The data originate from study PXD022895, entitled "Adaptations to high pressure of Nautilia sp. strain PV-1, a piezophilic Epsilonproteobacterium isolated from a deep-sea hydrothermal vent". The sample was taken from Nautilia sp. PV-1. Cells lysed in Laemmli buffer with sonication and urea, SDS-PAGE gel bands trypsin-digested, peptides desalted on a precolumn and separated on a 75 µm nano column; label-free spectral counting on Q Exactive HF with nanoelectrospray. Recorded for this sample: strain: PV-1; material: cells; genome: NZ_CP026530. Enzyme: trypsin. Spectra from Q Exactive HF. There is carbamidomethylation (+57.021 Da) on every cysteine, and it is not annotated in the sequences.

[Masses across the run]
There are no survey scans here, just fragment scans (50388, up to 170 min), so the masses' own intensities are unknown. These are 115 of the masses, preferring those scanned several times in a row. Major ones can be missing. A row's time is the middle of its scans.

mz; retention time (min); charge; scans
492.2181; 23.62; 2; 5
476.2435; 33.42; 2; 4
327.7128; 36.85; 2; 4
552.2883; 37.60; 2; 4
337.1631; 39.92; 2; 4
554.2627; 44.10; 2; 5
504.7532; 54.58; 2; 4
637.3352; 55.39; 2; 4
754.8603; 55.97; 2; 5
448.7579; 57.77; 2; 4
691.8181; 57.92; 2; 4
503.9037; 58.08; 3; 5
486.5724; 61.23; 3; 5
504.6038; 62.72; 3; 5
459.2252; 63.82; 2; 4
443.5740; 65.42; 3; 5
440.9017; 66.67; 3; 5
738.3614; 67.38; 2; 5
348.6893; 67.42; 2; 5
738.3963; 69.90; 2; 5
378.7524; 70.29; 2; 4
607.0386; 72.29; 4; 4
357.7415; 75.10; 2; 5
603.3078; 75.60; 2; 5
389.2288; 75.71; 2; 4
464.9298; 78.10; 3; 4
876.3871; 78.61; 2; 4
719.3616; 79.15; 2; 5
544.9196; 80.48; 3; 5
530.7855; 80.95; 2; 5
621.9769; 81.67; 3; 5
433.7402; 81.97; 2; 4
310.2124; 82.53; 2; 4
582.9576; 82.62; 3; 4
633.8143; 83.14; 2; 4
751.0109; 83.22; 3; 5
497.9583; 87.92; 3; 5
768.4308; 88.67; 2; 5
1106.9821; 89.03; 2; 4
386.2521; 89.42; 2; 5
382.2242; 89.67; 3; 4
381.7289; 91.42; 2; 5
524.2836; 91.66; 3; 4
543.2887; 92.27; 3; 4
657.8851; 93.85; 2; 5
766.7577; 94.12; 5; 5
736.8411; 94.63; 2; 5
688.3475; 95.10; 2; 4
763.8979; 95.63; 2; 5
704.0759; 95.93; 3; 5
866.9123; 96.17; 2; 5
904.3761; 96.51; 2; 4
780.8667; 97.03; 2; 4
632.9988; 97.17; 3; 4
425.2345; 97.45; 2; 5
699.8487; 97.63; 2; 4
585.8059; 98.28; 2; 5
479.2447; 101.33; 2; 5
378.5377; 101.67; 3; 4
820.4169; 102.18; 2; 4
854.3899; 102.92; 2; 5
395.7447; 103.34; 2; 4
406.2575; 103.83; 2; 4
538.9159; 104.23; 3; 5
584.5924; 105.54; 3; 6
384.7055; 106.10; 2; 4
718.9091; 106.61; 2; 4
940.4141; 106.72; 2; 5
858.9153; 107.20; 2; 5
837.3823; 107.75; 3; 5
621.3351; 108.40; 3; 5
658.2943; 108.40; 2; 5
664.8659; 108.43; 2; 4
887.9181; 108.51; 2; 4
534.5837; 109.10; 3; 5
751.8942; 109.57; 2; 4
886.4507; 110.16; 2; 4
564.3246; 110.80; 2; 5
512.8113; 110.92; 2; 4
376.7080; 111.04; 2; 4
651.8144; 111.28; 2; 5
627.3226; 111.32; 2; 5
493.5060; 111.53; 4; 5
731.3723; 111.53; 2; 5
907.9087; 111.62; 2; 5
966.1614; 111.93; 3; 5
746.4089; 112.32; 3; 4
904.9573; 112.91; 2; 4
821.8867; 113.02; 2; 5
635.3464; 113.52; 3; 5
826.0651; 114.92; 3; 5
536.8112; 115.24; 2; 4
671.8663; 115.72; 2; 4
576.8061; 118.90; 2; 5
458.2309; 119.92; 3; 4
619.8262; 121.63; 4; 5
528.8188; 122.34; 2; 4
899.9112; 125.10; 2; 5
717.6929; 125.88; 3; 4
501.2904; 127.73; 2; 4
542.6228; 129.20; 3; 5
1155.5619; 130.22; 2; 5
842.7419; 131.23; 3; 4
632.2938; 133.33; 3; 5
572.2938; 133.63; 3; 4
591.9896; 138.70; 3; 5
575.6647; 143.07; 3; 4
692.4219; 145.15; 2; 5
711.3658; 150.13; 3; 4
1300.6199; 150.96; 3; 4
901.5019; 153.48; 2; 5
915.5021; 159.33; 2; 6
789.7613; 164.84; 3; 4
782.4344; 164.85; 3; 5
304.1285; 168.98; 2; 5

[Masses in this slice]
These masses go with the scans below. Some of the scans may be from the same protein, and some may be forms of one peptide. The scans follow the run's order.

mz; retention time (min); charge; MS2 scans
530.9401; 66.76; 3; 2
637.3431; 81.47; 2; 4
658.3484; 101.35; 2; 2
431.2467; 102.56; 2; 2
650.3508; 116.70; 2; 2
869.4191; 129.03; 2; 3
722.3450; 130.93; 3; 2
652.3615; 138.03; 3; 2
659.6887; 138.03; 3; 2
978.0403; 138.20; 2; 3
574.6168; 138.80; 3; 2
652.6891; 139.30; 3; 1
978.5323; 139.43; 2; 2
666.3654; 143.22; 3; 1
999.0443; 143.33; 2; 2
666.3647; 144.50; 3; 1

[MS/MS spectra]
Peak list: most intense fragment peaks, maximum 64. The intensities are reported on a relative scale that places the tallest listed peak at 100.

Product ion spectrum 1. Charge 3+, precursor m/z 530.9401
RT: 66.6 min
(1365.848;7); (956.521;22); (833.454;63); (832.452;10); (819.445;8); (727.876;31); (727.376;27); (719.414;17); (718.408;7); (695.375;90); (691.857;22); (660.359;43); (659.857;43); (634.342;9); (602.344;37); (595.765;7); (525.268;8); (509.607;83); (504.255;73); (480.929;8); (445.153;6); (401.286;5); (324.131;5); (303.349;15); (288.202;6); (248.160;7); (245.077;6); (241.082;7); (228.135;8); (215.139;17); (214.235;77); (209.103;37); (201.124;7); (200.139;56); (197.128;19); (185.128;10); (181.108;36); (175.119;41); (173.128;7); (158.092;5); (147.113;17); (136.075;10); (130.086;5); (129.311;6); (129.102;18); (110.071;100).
Assignments: 175.119 [y1], 288.202 [y2], 401.286 [y3], 634.342 [y10++], 691.857 [y11++], 727.376 [y12++], 209.103 [b2], 324.131 [b3], 595.765 [b10++], 158.092 [y1-NH3], 602.344 [y10-CH4SO++], 659.857 [y11-CH4SO++], 695.375 [y12-CH4SO++], 181.108 [a2], 509.607 [prec-CH4SO+++], 525.268 [prec-NH3+++], 110.071 [H immonium], 136.075 [Y immonium], 660.359 [y11-CH4SO++ M+1], 727.876 [y12++ M+1]
Best match: HADAYREM(+15.99)SLLLR
Conf.: 99%

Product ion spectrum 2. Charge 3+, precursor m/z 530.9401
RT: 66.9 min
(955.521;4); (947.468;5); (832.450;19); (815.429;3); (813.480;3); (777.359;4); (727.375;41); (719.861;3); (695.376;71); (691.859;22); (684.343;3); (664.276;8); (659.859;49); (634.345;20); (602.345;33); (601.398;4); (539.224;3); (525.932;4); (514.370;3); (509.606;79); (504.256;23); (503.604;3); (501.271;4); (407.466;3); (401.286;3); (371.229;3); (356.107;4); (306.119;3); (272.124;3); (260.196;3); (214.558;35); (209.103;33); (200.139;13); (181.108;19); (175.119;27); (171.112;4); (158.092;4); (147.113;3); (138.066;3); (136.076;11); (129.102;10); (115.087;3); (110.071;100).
Same precursor as scan 1 and at about the same time. Shared peaks include scan 1's b2, y1, y3, y10++, y11++ and y12++.
Assignments: 175.119 [y1], 401.286 [y3], 514.370 [y4], 601.398 [y5], 634.345 [y10++], 691.859 [y11++], 727.375 [y12++], 209.103 [b2], 539.224 [b9++], 158.092 [y1-NH3], 813.480 [y7-CH4SO], 602.345 [y10-CH4SO++], 659.859 [y11-CH4SO++], 695.376 [y12-CH4SO++], 306.119 [b3-H2O], 181.108 [a2], 509.606 [prec-CH4SO+++], 110.071 [H immonium], 136.076 [Y immonium]
Best match: HADAYREM(+15.99)SLLLR
Conf.: 99%

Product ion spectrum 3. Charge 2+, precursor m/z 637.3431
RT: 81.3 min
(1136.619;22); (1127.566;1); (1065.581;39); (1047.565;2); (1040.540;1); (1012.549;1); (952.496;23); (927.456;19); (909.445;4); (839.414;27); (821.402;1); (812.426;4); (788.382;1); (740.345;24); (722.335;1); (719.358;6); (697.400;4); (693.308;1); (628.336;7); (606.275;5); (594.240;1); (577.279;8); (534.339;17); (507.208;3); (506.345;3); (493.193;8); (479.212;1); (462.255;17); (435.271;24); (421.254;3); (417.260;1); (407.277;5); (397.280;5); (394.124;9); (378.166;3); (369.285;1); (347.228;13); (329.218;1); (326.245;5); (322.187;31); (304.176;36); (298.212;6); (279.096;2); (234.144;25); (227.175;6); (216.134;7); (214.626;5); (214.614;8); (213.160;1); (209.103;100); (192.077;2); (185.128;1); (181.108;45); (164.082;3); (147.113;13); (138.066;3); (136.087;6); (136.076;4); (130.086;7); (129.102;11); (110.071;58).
Assignments: 147.113 [y1], 234.144 [y2], 347.228 [y3], 462.255 [y4], 577.279 [y5], 740.345 [y6], 839.414 [y7], 952.496 [y8], 1065.581 [y9], 1136.619 [y10], 209.103 [b2], 322.187 [b3], 435.271 [b4], 534.339 [b5], 697.400 [b6], 812.426 [b7], 927.456 [b8], 1040.540 [b9], 1127.566 [b10], 129.102 [y1-H2O], 130.086 [y1-NH3], 216.134 [y2-H2O], 329.218 [y3-H2O], 722.335 [y6-H2O], 821.402 [y7-H2O], 1047.565 [y9-H2O], 304.176 [b3-H2O], 417.260 [b4-H2O], 909.445 [b8-H2O], 181.108 [a2], 407.277 [a4], 506.345 [a5], 1012.549 [a9], 628.336 [prec-H2O++], 185.128 [int AL], 213.160 [int IV], 227.175 [int LI], 279.096 [int YD], 298.212 [int ALI], 326.245 [int LIV], 378.166 [int VYD], 394.124 [int YDD], 397.280 [int ALIV], 493.193 [int VYDD], 507.208 [int YDDL], 110.071 [H immonium], 136.076 [Y immonium]
Best match: HALIVYDDLSK
Conf.: 99%

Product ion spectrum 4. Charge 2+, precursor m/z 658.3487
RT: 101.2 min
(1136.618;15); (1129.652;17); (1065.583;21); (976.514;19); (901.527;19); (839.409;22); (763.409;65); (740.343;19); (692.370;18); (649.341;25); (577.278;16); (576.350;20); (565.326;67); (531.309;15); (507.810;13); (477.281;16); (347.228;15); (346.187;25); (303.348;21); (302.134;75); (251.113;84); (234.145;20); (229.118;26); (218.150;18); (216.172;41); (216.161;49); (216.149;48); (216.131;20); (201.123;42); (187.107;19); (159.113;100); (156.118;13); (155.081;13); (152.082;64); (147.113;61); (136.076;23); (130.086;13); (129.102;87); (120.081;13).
Relative to scan 3, the neutral mass is about 42.01 Da heavier. Shared peaks include that scan's y1, y2, y3, y5, y6, y7, y9 and y10. Moved by the same mass: scan 3's b2 to 251.113, b4 to 477.281, b5 to 576.350.
Assignments: 147.113 [y1], 234.145 [y2], 347.228 [y3], 577.278 [y5], 740.343 [y6], 839.409 [y7], 1065.583 [y9], 1136.618 [y10], 251.113 [b2], 477.281 [b4], 576.350 [b5], 129.102 [y1-H2O], 130.086 [y1-NH3], 346.187 [b3-H2O], 152.082 [a1], 649.341 [prec-H2O++], 136.076 [Y immonium]
Best match: (+42.01)-HALIVYDDLSK
Conf.: 80%

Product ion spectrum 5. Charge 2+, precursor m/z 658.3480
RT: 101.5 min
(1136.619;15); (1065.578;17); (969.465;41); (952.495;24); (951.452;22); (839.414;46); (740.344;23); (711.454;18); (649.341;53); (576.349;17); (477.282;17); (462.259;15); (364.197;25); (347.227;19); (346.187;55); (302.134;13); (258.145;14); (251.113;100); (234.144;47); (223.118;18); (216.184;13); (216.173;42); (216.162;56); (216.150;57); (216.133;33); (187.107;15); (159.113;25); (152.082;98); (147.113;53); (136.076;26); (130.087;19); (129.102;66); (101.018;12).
Against scan 3, the neutral mass is about 42.01 Da heavier. Shared peaks include that scan's y2, y3, y4, y6, y7, y8, y9 and y10. Shifted by that mass: scan 3's b2 to 251.113, b3 to 364.197, b4 to 477.282, b5 to 576.349, b8 to 969.465.
Assignments: 147.113 [y1], 234.144 [y2], 347.227 [y3], 462.259 [y4], 740.344 [y6], 839.414 [y7], 952.495 [y8], 1065.578 [y9], 1136.619 [y10], 251.113 [b2], 364.197 [b3], 477.282 [b4], 576.349 [b5], 969.465 [b8], 129.102 [y1-H2O], 130.087 [y1-NH3], 216.133 [y2-H2O], 346.187 [b3-H2O], 951.452 [b8-H2O], 152.082 [a1], 223.118 [a2], 649.341 [prec-H2O++], 136.076 [Y immonium]
Best match: (+42.01)-HALIVYDDLSK
Conf.: 85%

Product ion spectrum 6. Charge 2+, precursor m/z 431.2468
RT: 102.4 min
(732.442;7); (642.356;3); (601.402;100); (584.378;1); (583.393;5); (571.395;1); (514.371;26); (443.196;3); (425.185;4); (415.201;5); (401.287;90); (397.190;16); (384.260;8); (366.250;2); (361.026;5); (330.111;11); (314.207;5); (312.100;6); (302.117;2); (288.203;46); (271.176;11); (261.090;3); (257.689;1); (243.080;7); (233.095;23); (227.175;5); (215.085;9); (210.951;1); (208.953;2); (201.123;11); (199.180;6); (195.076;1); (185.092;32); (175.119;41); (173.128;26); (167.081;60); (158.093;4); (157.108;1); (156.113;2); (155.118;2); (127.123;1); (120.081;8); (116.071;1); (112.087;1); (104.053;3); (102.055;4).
Relative to scan 1, the neutral mass is about 729.32 Da lighter. Shared peaks include scan 1's y1, y2 and y3.
Assignments: 175.119 [y1], 288.203 [y2], 401.287 [y3], 514.371 [y4], 257.689 [y4++], 601.402 [y5], 732.442 [y6], 261.090 [b2], 157.108 [y1-H2O], 158.093 [y1-NH3], 271.176 [y2-NH3], 384.260 [y3-NH3], 583.393 [y5-H2O], 584.378 [y5-NH3], 243.080 [b2-H2O], 330.111 [b3-H2O], 443.196 [b4-H2O], 102.055 [a1], 233.095 [a2], 173.128 [int SL-CO], 199.180 [int LL-CO], 201.123 [int SL], 227.175 [int LL], 314.207 [int SLL], 104.053 [M immonium], 112.087 [R-NH3 immonium]
Best match: EMSLLLR
Conf.: 99%

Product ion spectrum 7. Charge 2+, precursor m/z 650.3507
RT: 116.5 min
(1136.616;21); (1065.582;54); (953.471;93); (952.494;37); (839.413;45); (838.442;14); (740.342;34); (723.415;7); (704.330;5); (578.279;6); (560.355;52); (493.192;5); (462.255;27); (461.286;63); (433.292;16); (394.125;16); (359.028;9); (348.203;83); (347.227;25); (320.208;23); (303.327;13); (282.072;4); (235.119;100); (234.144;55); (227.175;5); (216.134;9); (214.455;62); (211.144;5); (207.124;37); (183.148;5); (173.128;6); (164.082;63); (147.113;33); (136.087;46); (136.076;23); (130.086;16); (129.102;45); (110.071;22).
Compared with scan 3, the neutral mass is about 26.02 Da heavier. The peaks in common include scan 3's y2, y3, y4, y6, y7, y8, y9 and y10. Shifted by that mass: scan 3's b2 to 235.119, b3 to 348.203, b4 to 461.286, b5 to 560.355, b6 to 723.415.
Assignments: 147.113 [y1], 234.144 [y2], 347.227 [y3], 462.255 [y4], 740.342 [y6], 839.413 [y7], 952.494 [y8], 1065.582 [y9], 1136.616 [y10], 164.082 [b1], 235.119 [b2], 348.203 [b3], 461.286 [b4], 560.355 [b5], 723.415 [b6], 838.442 [b7], 953.471 [b8], 129.102 [y1-H2O], 130.086 [y1-NH3], 216.134 [y2-H2O], 136.087 [a1], 207.124 [a2], 320.208 [a3], 433.292 [a4], 227.175 [int LI], 394.125 [int YDD], 493.192 [int VYDD], 110.071 [H immonium], 136.076 [Y immonium]
Best match: (+26.02)-HALIVYDDLSK
Conf.: 90%

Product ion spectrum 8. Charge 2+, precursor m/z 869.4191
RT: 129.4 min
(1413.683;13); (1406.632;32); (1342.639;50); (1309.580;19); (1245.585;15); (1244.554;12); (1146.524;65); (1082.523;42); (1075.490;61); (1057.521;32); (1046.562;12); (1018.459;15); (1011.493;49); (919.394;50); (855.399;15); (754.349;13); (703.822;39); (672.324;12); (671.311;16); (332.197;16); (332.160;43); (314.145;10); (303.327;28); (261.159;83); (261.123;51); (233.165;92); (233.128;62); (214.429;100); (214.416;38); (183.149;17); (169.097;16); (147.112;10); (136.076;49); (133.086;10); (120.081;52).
Assignments: 671.311 [y5], 919.394 [y7], 1018.459 [y8], 1075.490 [y9], 1146.524 [y10], 1309.580 [y11], 1406.632 [y12], 703.822 [y12++], 261.159 [b2], 332.197 [b3], 754.349 [y6-CH4SO], 855.399 [y7-CH4SO], 1082.523 [y10-CH4SO], 1245.585 [y11-CH4SO], 1342.639 [y12-CH4SO], 1413.683 [y13-CH4SO], 233.165 [a2], 169.097 [int AP], 233.128 [int PY-CO], 261.123 [int PY], 332.160 [int APY], 120.081 [F immonium], 136.076 [Y immonium]
Best match: FLAPYAGVTM(+15.99)GEYFR
Conf.: 99%

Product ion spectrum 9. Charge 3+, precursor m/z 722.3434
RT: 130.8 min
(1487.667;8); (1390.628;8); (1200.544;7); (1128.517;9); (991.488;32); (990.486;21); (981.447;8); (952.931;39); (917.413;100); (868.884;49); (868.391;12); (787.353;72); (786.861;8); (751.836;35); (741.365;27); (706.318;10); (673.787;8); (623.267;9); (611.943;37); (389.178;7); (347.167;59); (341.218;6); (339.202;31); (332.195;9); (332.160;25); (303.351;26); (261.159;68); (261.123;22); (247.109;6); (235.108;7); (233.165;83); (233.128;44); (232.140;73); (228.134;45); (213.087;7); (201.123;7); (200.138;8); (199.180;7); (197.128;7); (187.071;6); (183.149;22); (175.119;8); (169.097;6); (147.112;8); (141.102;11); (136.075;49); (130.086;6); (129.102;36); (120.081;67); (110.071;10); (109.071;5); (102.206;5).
Compared with scan 8, the neutral mass is about 427.18 Da heavier. The peaks in common include that scan's b2 and b3. Moved by the same mass, divided by the ion's charge: scan 8's y12++ to 917.413 (y16++ here).
Assignments: 175.119 [y1], 232.140 [y2], 347.167 [y3], 623.267 [y10++], 673.787 [y11++], 751.836 [y13++], 787.353 [y14++], 868.884 [y15++], 917.413 [y16++], 611.943 [y16+++], 952.931 [y17++], 261.159 [b2], 332.195 [b3], 233.165 [a2], 141.102 [int AP-CO], 169.097 [int AP], 187.071 [int GE], 201.123 [int VT], 228.134 [int AGV], 233.128 [int PY-CO], 235.108 [int YA], 261.123 [int PY], 332.160 [int APY], 389.178 [int PYAG], 120.081 [F immonium], 136.075 [Y immonium]
Best match: FLAPYAGVTMGEYFRDN(+0.98)GR
Conf.: 98%

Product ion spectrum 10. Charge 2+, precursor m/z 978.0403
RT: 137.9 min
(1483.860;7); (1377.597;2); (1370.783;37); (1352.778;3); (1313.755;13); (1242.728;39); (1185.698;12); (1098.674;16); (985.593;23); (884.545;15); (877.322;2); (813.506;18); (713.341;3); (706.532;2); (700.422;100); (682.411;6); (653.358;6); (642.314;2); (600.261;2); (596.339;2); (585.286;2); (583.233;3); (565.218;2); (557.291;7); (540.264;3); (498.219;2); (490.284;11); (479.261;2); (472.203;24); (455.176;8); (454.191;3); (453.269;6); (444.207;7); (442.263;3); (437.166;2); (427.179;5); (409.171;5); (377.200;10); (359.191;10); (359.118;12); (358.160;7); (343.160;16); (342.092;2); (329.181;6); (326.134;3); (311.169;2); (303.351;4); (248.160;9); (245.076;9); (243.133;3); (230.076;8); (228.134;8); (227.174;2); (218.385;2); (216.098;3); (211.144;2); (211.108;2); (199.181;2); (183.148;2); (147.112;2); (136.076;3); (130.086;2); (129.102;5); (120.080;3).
Assignments: 147.112 [y1], 248.160 [y2], 377.200 [y3], 490.284 [y4], 700.422 [y6], 813.506 [y7], 884.545 [y8], 985.593 [y9], 1098.674 [y10], 1185.698 [y11], 1242.728 [y12], 1313.755 [y13], 1370.783 [y14], 1483.860 [y15], 228.134 [b2], 343.160 [b3], 472.203 [b4], 585.286 [b5], 642.314 [b6], 713.341 [b7], 129.102 [y1-H2O], 130.086 [y1-NH3], 359.191 [y3-H2O], 682.411 [y6-H2O], 1352.778 [y14-H2O], 211.108 [b2-NH3], 326.134 [b3-NH3], 454.191 [b4-H2O], 455.176 [b4-NH3], 444.207 [a4], 557.291 [a5], 183.148 [int LP-CO], 199.181 [int II-CO], 211.144 [int LP], 216.098 [int AGS], 227.174 [int II], 230.076 [int ND], 243.133 [int EL], 245.076 [int DE], 329.181 [int AGSL], 358.160 [int DEL], 359.118 [int NDE], 453.269 [int PIIE]
Best match: LNDELGAGSLTALPIIETK
Conf.: 99%

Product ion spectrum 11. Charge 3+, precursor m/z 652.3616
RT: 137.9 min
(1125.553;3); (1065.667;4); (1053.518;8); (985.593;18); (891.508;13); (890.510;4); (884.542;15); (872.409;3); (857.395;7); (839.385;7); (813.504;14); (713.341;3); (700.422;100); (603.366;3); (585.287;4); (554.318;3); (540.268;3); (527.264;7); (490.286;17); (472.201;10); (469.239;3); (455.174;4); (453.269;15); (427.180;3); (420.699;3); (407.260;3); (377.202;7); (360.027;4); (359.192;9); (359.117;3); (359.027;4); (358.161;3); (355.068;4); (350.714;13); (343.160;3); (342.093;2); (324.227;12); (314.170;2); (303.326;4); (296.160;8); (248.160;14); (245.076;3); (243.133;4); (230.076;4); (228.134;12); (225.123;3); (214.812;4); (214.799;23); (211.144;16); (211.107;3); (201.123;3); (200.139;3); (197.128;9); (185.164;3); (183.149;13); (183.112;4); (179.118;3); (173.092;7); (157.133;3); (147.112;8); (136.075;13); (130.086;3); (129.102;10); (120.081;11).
The same neutral mass as scan 10, in a different charge state and at about the same time. Recurring here: that scan's y1, y2, y3, y4, y6, y7, y8 and y9.
Assignments: 147.112 [y1], 248.160 [y2], 377.202 [y3], 490.286 [y4], 603.366 [y5], 700.422 [y6], 350.714 [y6++], 813.504 [y7], 407.260 [y7++], 884.542 [y8], 985.593 [y9], 228.134 [b2], 343.160 [b3], 472.201 [b4], 585.287 [b5], 713.341 [b7], 857.395 [b9], 129.102 [y1-H2O], 130.086 [y1-NH3], 359.192 [y3-H2O], 211.107 [b2-NH3], 455.174 [b4-NH3], 839.385 [b9-H2O], 1053.518 [b11-H2O], 200.139 [a2], 173.092 [int TA], 183.112 [int SL-H2O], 183.149 [int LP-CO], 201.123 [int SL], 211.144 [int LP], 225.123 [int EL-H2O], 230.076 [int ND], 243.133 [int EL], 245.076 [int DE], 324.227 [int LPI], 358.161 [int DEL], 359.117 [int NDE], 453.269 [int PIIE], 554.318 [int PIIET]
Best match: LNDELGAGSLTALPIIETK
Conf.: 99%

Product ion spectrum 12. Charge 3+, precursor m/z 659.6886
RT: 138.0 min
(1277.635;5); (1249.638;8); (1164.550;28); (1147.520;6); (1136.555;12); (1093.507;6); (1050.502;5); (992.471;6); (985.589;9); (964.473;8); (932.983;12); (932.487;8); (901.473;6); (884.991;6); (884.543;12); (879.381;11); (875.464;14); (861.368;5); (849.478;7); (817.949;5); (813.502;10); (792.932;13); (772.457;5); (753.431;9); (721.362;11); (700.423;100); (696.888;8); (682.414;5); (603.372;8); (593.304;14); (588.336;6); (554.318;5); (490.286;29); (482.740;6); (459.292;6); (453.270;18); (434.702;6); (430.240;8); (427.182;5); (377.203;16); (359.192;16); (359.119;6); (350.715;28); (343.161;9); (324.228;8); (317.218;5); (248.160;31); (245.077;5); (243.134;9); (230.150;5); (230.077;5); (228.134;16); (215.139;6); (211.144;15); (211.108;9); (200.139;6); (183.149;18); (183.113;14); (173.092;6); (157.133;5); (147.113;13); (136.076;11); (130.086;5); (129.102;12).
Assignments: nothing assigned
Best match: no peptide assigned

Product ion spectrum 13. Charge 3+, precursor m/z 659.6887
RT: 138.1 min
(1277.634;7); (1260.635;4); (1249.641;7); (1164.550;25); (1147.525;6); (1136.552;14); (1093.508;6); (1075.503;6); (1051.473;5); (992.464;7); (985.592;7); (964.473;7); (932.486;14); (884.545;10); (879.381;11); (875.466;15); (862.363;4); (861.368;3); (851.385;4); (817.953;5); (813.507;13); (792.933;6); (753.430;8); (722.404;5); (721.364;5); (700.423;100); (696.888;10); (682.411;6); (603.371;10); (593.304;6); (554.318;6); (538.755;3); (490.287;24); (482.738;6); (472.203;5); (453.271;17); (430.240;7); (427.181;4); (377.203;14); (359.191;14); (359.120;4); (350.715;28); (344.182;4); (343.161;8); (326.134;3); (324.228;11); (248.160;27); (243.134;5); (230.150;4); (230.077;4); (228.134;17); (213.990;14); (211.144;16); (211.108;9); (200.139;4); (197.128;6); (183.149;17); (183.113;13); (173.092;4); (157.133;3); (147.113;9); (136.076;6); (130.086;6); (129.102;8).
Assignments: nothing assigned
Best match: unassigned

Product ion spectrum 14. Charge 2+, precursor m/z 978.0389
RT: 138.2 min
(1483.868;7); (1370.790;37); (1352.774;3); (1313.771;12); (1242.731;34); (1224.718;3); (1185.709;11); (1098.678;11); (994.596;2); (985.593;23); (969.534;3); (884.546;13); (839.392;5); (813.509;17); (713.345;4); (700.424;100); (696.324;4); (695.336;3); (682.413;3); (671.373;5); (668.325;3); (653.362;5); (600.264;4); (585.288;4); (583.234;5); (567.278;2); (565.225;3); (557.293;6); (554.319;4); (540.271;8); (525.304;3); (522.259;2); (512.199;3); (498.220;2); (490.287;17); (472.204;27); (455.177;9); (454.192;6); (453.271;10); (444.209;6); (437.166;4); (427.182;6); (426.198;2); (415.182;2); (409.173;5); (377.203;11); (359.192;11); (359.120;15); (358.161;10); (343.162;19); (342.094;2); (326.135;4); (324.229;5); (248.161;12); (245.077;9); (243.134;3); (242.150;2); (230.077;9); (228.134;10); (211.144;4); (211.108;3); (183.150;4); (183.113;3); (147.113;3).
The same neutral mass as scan 11, in a different charge state and at about the same time. The peaks in common include that scan's y1, y2, y3, y4, y6, y7, y8 and y9.
Assignments: 147.113 [y1], 248.161 [y2], 377.203 [y3], 490.287 [y4], 700.424 [y6], 813.509 [y7], 884.546 [y8], 985.593 [y9], 1098.678 [y10], 1185.709 [y11], 1242.731 [y12], 1313.771 [y13], 1370.790 [y14], 1483.868 [y15], 228.134 [b2], 343.162 [b3], 472.204 [b4], 585.288 [b5], 713.345 [b7], 359.192 [y3-H2O], 682.413 [y6-H2O], 1224.718 [y12-H2O], 1352.774 [y14-H2O], 211.108 [b2-NH3], 326.135 [b3-NH3], 454.192 [b4-H2O], 455.177 [b4-NH3], 567.278 [b5-H2O], 695.336 [b7-H2O], 696.324 [b7-NH3], 839.392 [b9-H2O], 444.209 [a4], 557.293 [a5], 969.534 [prec-NH3++], 183.150 [int LP-CO], 211.144 [int LP], 230.077 [int ND], 242.150 [int LGA], 243.134 [int EL], 245.077 [int DE], 324.229 [int LPI], 358.161 [int DEL], 359.120 [int NDE], 415.182 [int DELG], 453.271 [int PIIE], 554.319 [int PIIET]
Best match: LNDELGAGSLTALPIIETK
Conf.: 99%

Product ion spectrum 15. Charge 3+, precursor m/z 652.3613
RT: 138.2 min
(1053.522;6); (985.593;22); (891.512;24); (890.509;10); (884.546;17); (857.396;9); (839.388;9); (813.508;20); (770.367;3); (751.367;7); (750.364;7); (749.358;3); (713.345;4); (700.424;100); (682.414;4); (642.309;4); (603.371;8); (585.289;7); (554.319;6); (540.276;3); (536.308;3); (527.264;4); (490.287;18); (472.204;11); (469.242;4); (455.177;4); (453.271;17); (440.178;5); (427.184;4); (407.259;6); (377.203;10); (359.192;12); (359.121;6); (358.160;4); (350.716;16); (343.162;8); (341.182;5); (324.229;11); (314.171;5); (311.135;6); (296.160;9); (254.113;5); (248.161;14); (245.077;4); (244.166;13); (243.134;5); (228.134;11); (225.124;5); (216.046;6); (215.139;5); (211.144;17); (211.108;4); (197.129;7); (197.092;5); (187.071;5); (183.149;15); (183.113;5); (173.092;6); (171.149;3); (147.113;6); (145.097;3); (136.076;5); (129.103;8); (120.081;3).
Same precursor as scan 11 and at about the same time. Recurring here: scan 11's y4, y5, y6, y6++, y7, y7++, y8 and y9.
Assignments: 147.113 [y1], 248.161 [y2], 377.203 [y3], 490.287 [y4], 603.371 [y5], 700.424 [y6], 350.716 [y6++], 813.508 [y7], 407.259 [y7++], 884.546 [y8], 985.593 [y9], 228.134 [b2], 343.162 [b3], 472.204 [b4], 585.289 [b5], 642.309 [b6], 713.345 [b7], 770.367 [b8], 857.396 [b9], 129.103 [y1-H2O], 359.192 [y3-H2O], 682.414 [y6-H2O], 211.108 [b2-NH3], 455.177 [b4-NH3], 839.388 [b9-H2O], 1053.522 [b11-H2O], 145.097 [int TA-CO], 173.092 [int TA], 183.149 [int LP-CO], 197.129 [int LT-H2O], 211.144 [int LP], 215.139 [int LT], 225.124 [int EL-H2O], 243.134 [int EL], 245.077 [int DE], 324.229 [int LPI], 358.160 [int DEL], 359.121 [int NDE], 453.271 [int PIIE], 554.319 [int PIIET]
Best match: LNDELGAGSLTALPIIETK
Conf.: 99%

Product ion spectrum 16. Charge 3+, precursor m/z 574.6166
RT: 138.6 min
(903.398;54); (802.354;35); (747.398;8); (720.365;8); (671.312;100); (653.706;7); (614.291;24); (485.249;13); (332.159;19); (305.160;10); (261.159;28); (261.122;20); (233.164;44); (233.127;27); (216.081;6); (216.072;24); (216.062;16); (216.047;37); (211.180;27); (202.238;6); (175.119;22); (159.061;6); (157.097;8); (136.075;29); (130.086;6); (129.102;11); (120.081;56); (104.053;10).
Against scan 8, the neutral mass is about 16.00 Da lighter. Recurring here: scan 8's b2 and y5. Moved by the same mass: that scan's y7 to 903.398.
Assignments: 175.119 [y1], 485.249 [y3], 614.291 [y4], 671.312 [y5], 802.354 [y6], 903.398 [y7], 261.159 [b2], 720.365 [b7], 305.160 [y2-NH3], 233.164 [a2], 129.102 [int GV-CO], 157.097 [int GV], 233.127 [int PY-CO], 261.122 [int PY], 332.159 [int APY], 104.053 [M immonium], 120.081 [F immonium], 136.075 [Y immonium]
Best match: FLAPYAGVTMGEYFR
Conf.: 99%

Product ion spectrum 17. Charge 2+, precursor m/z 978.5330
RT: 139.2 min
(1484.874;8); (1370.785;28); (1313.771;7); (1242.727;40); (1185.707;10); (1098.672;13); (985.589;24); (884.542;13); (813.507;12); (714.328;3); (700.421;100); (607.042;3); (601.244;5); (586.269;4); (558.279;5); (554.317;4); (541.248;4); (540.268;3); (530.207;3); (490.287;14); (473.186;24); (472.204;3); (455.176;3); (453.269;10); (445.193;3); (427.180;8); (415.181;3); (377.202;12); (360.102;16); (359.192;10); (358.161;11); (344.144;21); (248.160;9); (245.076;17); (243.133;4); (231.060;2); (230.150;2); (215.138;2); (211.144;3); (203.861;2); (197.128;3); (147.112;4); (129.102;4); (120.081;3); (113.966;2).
Against scan 10, the neutral mass is about 0.99 Da heavier. Shared peaks include that scan's y7, y8, y9, y10, y11, y12, y13 and y14. Moved by the same mass: that scan's b3 to 344.144, b4 to 473.186, b5 to 586.269, b7 to 714.328.
Assignments: 147.112 [y1], 248.160 [y2], 377.202 [y3], 490.287 [y4], 700.421 [y6], 813.507 [y7], 884.542 [y8], 985.589 [y9], 1098.672 [y10], 1185.707 [y11], 1242.727 [y12], 1313.771 [y13], 1370.785 [y14], 344.144 [b3], 473.186 [b4], 586.269 [b5], 714.328 [b7], 129.102 [y1-H2O], 230.150 [y2-H2O], 359.192 [y3-H2O], 455.176 [b4-H2O], 445.193 [a4], 558.279 [a5], 197.128 [int LT-H2O], 211.144 [int LP], 215.138 [int LT], 231.060 [int N(+0.98)D], 243.133 [int EL], 245.076 [int DE], 358.161 [int DEL], 360.102 [int N(+0.98)DE], 415.181 [int DELG], 453.269 [int PIIE], 554.317 [int PIIET]
Best match: LN(+0.98)DELGAGSLTALPIIETK
Conf.: 95%

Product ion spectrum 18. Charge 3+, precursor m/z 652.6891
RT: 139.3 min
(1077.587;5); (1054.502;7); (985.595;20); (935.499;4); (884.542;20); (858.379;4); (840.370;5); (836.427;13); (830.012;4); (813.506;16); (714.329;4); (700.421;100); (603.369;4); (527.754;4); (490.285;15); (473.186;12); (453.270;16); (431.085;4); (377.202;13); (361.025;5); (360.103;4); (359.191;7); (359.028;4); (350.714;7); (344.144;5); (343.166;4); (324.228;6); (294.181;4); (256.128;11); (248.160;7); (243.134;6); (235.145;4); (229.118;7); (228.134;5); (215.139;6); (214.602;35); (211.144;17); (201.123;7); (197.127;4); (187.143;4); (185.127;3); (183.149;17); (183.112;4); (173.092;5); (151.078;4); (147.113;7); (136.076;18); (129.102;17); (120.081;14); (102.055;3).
Same neutral mass as scan 17, at another charge and at about the same time. The peaks in common include scan 17's y1, y2, y3, y4, y6, y7, y8 and y9.
Assignments: 147.113 [y1], 248.160 [y2], 377.202 [y3], 490.285 [y4], 603.369 [y5], 700.421 [y6], 350.714 [y6++], 813.506 [y7], 884.542 [y8], 985.595 [y9], 229.118 [b2], 344.144 [b3], 473.186 [b4], 714.329 [b7], 858.379 [b9], 129.102 [y1-H2O], 359.191 [y3-H2O], 840.370 [b9-H2O], 1054.502 [b11-H2O], 201.123 [a2], 173.092 [int TA], 183.149 [int LP-CO], 185.127 [int AL], 187.143 [int LT-CO], 197.127 [int LT-H2O], 211.144 [int LP], 215.139 [int LT], 243.134 [int EL], 324.228 [int LPI], 360.103 [int N(+0.98)DE], 453.270 [int PIIE], 102.055 [E immonium]
Best match: LN(+0.98)DELGAGSLTALPIIETK
Conf.: 95%

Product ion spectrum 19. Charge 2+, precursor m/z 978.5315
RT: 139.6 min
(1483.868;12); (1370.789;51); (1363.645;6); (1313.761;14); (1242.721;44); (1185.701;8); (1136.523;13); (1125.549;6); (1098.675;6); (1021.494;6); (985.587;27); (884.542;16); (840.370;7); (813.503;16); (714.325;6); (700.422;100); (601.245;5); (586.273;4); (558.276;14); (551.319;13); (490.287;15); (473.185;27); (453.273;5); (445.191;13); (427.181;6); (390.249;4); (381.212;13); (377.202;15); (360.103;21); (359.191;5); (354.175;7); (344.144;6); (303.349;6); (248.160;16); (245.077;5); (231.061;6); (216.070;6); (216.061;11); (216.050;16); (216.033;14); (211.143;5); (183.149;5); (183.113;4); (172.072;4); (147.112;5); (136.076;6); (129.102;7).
Same neutral mass as scan 18, in a different charge state and at about the same time. The peaks in common include scan 18's y1, y2, y3, y4, y6, y7, y8 and y9.
Assignments: 147.112 [y1], 248.160 [y2], 377.202 [y3], 490.287 [y4], 700.422 [y6], 813.503 [y7], 884.542 [y8], 985.587 [y9], 1098.675 [y10], 1185.701 [y11], 1242.721 [y12], 1313.761 [y13], 1370.789 [y14], 1483.868 [y15], 344.144 [b3], 473.185 [b4], 586.273 [b5], 714.325 [b7], 129.102 [y1-H2O], 359.191 [y3-H2O], 840.370 [b9-H2O], 1125.549 [b12-H2O], 445.191 [a4], 558.276 [a5], 183.149 [int LP-CO], 211.143 [int LP], 231.061 [int N(+0.98)D], 245.077 [int DE], 360.103 [int N(+0.98)DE], 453.273 [int PIIE]
Best match: LN(+0.98)DELGAGSLTALPIIETK
Conf.: 98%

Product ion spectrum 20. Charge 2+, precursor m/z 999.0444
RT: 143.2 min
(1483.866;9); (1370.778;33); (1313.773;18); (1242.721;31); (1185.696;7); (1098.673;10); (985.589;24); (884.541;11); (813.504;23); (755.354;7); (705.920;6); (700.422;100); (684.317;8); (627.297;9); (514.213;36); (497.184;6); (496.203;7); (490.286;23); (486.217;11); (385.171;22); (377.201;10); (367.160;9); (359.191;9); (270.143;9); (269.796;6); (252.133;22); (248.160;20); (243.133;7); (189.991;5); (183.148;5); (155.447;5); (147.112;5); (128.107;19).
Relative to scan 10, the neutral mass is about 42.01 Da heavier. Shared peaks include scan 10's y8, y9, y10, y11, y12, y13, y14 and y15. Shifted by that mass: scan 10's b2 to 270.143, b3 to 385.171, b4 to 514.213, b5 to 627.297, b6 to 684.317.
Assignments: 147.112 [y1], 248.160 [y2], 377.201 [y3], 490.286 [y4], 700.422 [y6], 813.504 [y7], 884.541 [y8], 985.589 [y9], 1098.673 [y10], 1185.696 [y11], 1242.721 [y12], 1313.773 [y13], 1370.778 [y14], 1483.866 [y15], 270.143 [b2], 385.171 [b3], 514.213 [b4], 627.297 [b5], 684.317 [b6], 755.354 [b7], 359.191 [y3-H2O], 252.133 [b2-H2O], 367.160 [b3-H2O], 496.203 [b4-H2O], 497.184 [b4-NH3], 128.107 [a1], 486.217 [a4], 243.133 [int EL]
Best match: (+42.01)-LNDELGAGSLTALPIIETK
Conf.: 85%

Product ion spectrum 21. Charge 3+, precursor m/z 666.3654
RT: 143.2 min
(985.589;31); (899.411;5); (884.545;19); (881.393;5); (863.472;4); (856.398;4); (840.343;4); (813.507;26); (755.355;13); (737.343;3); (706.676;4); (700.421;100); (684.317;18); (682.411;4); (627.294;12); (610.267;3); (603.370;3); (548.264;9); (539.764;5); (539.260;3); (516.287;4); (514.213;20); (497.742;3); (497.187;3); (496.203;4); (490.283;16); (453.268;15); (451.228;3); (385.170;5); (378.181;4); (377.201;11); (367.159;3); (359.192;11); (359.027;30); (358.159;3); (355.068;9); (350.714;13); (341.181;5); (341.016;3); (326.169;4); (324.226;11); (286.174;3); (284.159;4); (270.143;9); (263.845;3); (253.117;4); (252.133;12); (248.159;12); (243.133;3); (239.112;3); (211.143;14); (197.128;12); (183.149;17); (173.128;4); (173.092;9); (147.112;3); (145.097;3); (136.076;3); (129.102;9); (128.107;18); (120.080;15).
Same neutral mass as scan 20, at another charge and at about the same time. Recurring here: that scan's y1, y2, y3, y4, y6, y7, y8 and y9.
Assignments: 147.112 [y1], 248.159 [y2], 377.201 [y3], 490.283 [y4], 603.370 [y5], 700.421 [y6], 350.714 [y6++], 813.507 [y7], 884.545 [y8], 985.589 [y9], 270.143 [b2], 385.170 [b3], 514.213 [b4], 627.294 [b5], 684.317 [b6], 755.355 [b7], 899.411 [b9], 129.102 [y1-H2O], 359.192 [y3-H2O], 682.411 [y6-H2O], 252.133 [b2-H2O], 253.117 [b2-NH3], 367.159 [b3-H2O], 496.203 [b4-H2O], 497.187 [b4-NH3], 610.267 [b5-NH3], 737.343 [b7-H2O], 881.393 [b9-H2O], 128.107 [a1], 145.097 [int TA-CO], 173.092 [int TA], 183.149 [int LP-CO], 211.143 [int LP], 243.133 [int EL], 286.174 [int LTA], 324.226 [int LPI], 358.159 [int DEL], 453.268 [int PIIE]
Best match: (+42.01)-LNDELGAGSLTALPIIETK
Conf.: 80%

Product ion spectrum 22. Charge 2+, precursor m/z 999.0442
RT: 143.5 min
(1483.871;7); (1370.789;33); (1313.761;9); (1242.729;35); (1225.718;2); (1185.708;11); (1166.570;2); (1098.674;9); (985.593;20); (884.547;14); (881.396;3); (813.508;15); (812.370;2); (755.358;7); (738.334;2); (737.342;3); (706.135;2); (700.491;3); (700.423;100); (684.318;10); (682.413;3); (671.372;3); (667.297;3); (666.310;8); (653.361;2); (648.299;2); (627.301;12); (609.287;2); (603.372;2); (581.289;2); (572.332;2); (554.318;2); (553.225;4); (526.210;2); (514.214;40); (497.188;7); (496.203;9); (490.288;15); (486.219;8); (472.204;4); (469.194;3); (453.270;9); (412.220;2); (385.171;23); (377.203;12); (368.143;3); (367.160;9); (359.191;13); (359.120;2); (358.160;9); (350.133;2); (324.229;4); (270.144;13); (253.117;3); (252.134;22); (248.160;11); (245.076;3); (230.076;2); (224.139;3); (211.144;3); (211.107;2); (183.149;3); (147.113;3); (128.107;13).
Same neutral mass and time as scan 20, whose y8, y9, y10, y11, y12, y13, y14 and y15 recur. So this is probably the same peptide, although on its own this scan gives no match.
Assignments: nothing assigned
Best match: no reliable match

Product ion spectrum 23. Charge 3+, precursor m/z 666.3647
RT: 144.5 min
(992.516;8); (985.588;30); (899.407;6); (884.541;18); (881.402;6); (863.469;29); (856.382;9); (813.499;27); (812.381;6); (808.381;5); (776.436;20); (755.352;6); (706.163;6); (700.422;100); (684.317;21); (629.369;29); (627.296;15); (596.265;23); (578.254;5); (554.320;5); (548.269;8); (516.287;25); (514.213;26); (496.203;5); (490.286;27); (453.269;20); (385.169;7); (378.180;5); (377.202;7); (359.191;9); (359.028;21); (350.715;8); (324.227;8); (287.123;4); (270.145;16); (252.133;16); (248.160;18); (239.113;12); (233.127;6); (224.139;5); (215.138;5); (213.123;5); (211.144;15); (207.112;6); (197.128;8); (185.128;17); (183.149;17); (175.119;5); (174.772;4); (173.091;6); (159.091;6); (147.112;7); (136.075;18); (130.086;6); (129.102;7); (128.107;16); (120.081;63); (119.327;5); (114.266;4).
The same neutral mass as scan 20, at another charge. Shared peaks include scan 20's y1, y2, y3, y4, y6, y7, y8 and y9.
Assignments: 147.112 [y1], 248.160 [y2], 377.202 [y3], 490.286 [y4], 700.422 [y6], 350.715 [y6++], 813.499 [y7], 884.541 [y8], 985.588 [y9], 270.145 [b2], 385.169 [b3], 514.213 [b4], 627.296 [b5], 684.317 [b6], 755.352 [b7], 812.381 [b8], 899.407 [b9], 129.102 [y1-H2O], 130.086 [y1-NH3], 359.191 [y3-H2O], 252.133 [b2-H2O], 496.203 [b4-H2O], 881.402 [b9-H2O], 128.107 [a1], 173.091 [int TA], 183.149 [int LP-CO], 185.128 [int AL], 197.128 [int LT-H2O], 211.144 [int LP], 215.138 [int LT], 324.227 [int LPI], 453.269 [int PIIE], 554.320 [int PIIET]
Best match: (+42.01)-LNDELGAGSLTALPIIETK
Conf.: 85%

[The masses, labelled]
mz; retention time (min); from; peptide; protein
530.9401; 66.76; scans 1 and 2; HADAYREM(+15.99)SLLLR; atpA
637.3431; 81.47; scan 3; HALIVYDDLSK; atpA
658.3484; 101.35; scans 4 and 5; (+42.01)-HALIVYDDLSK; atpA
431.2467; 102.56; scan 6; EMSLLLR; atpA
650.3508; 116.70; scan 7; (+26.02)-HALIVYDDLSK; atpA
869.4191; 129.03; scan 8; FLAPYAGVTM(+15.99)GEYFR; atpA
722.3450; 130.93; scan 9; FLAPYAGVTMGEYFRDN(+0.98)GR; atpA
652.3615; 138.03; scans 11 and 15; LNDELGAGSLTALPIIETK; atpA
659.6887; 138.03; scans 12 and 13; unlabelled; -
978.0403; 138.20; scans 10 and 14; LNDELGAGSLTALPIIETK; atpA
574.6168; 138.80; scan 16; FLAPYAGVTMGEYFR; atpA
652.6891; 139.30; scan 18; LN(+0.98)DELGAGSLTALPIIETK; atpA
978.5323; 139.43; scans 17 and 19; LN(+0.98)DELGAGSLTALPIIETK; atpA
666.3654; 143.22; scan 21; (+42.01)-LNDELGAGSLTALPIIETK (uncertain); atpA, if the peptide is right
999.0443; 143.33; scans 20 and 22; (+42.01)-LNDELGAGSLTALPIIETK; atpA
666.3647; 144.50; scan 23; (+42.01)-LNDELGAGSLTALPIIETK; atpA

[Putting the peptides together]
- Scans 1, 2, 3, 5, 6, 7, 8, 9, 10, 11, 14, 15, 16, 17, 18, 19, 20 and 23: 6 peptides of ATP synthase subunit alpha (atpA, B9L7Y5, Nautilia profundicola). These scans cover residues 233-275 and 301-319 of its 499 residues. Scans 4 and 21 may belong here too.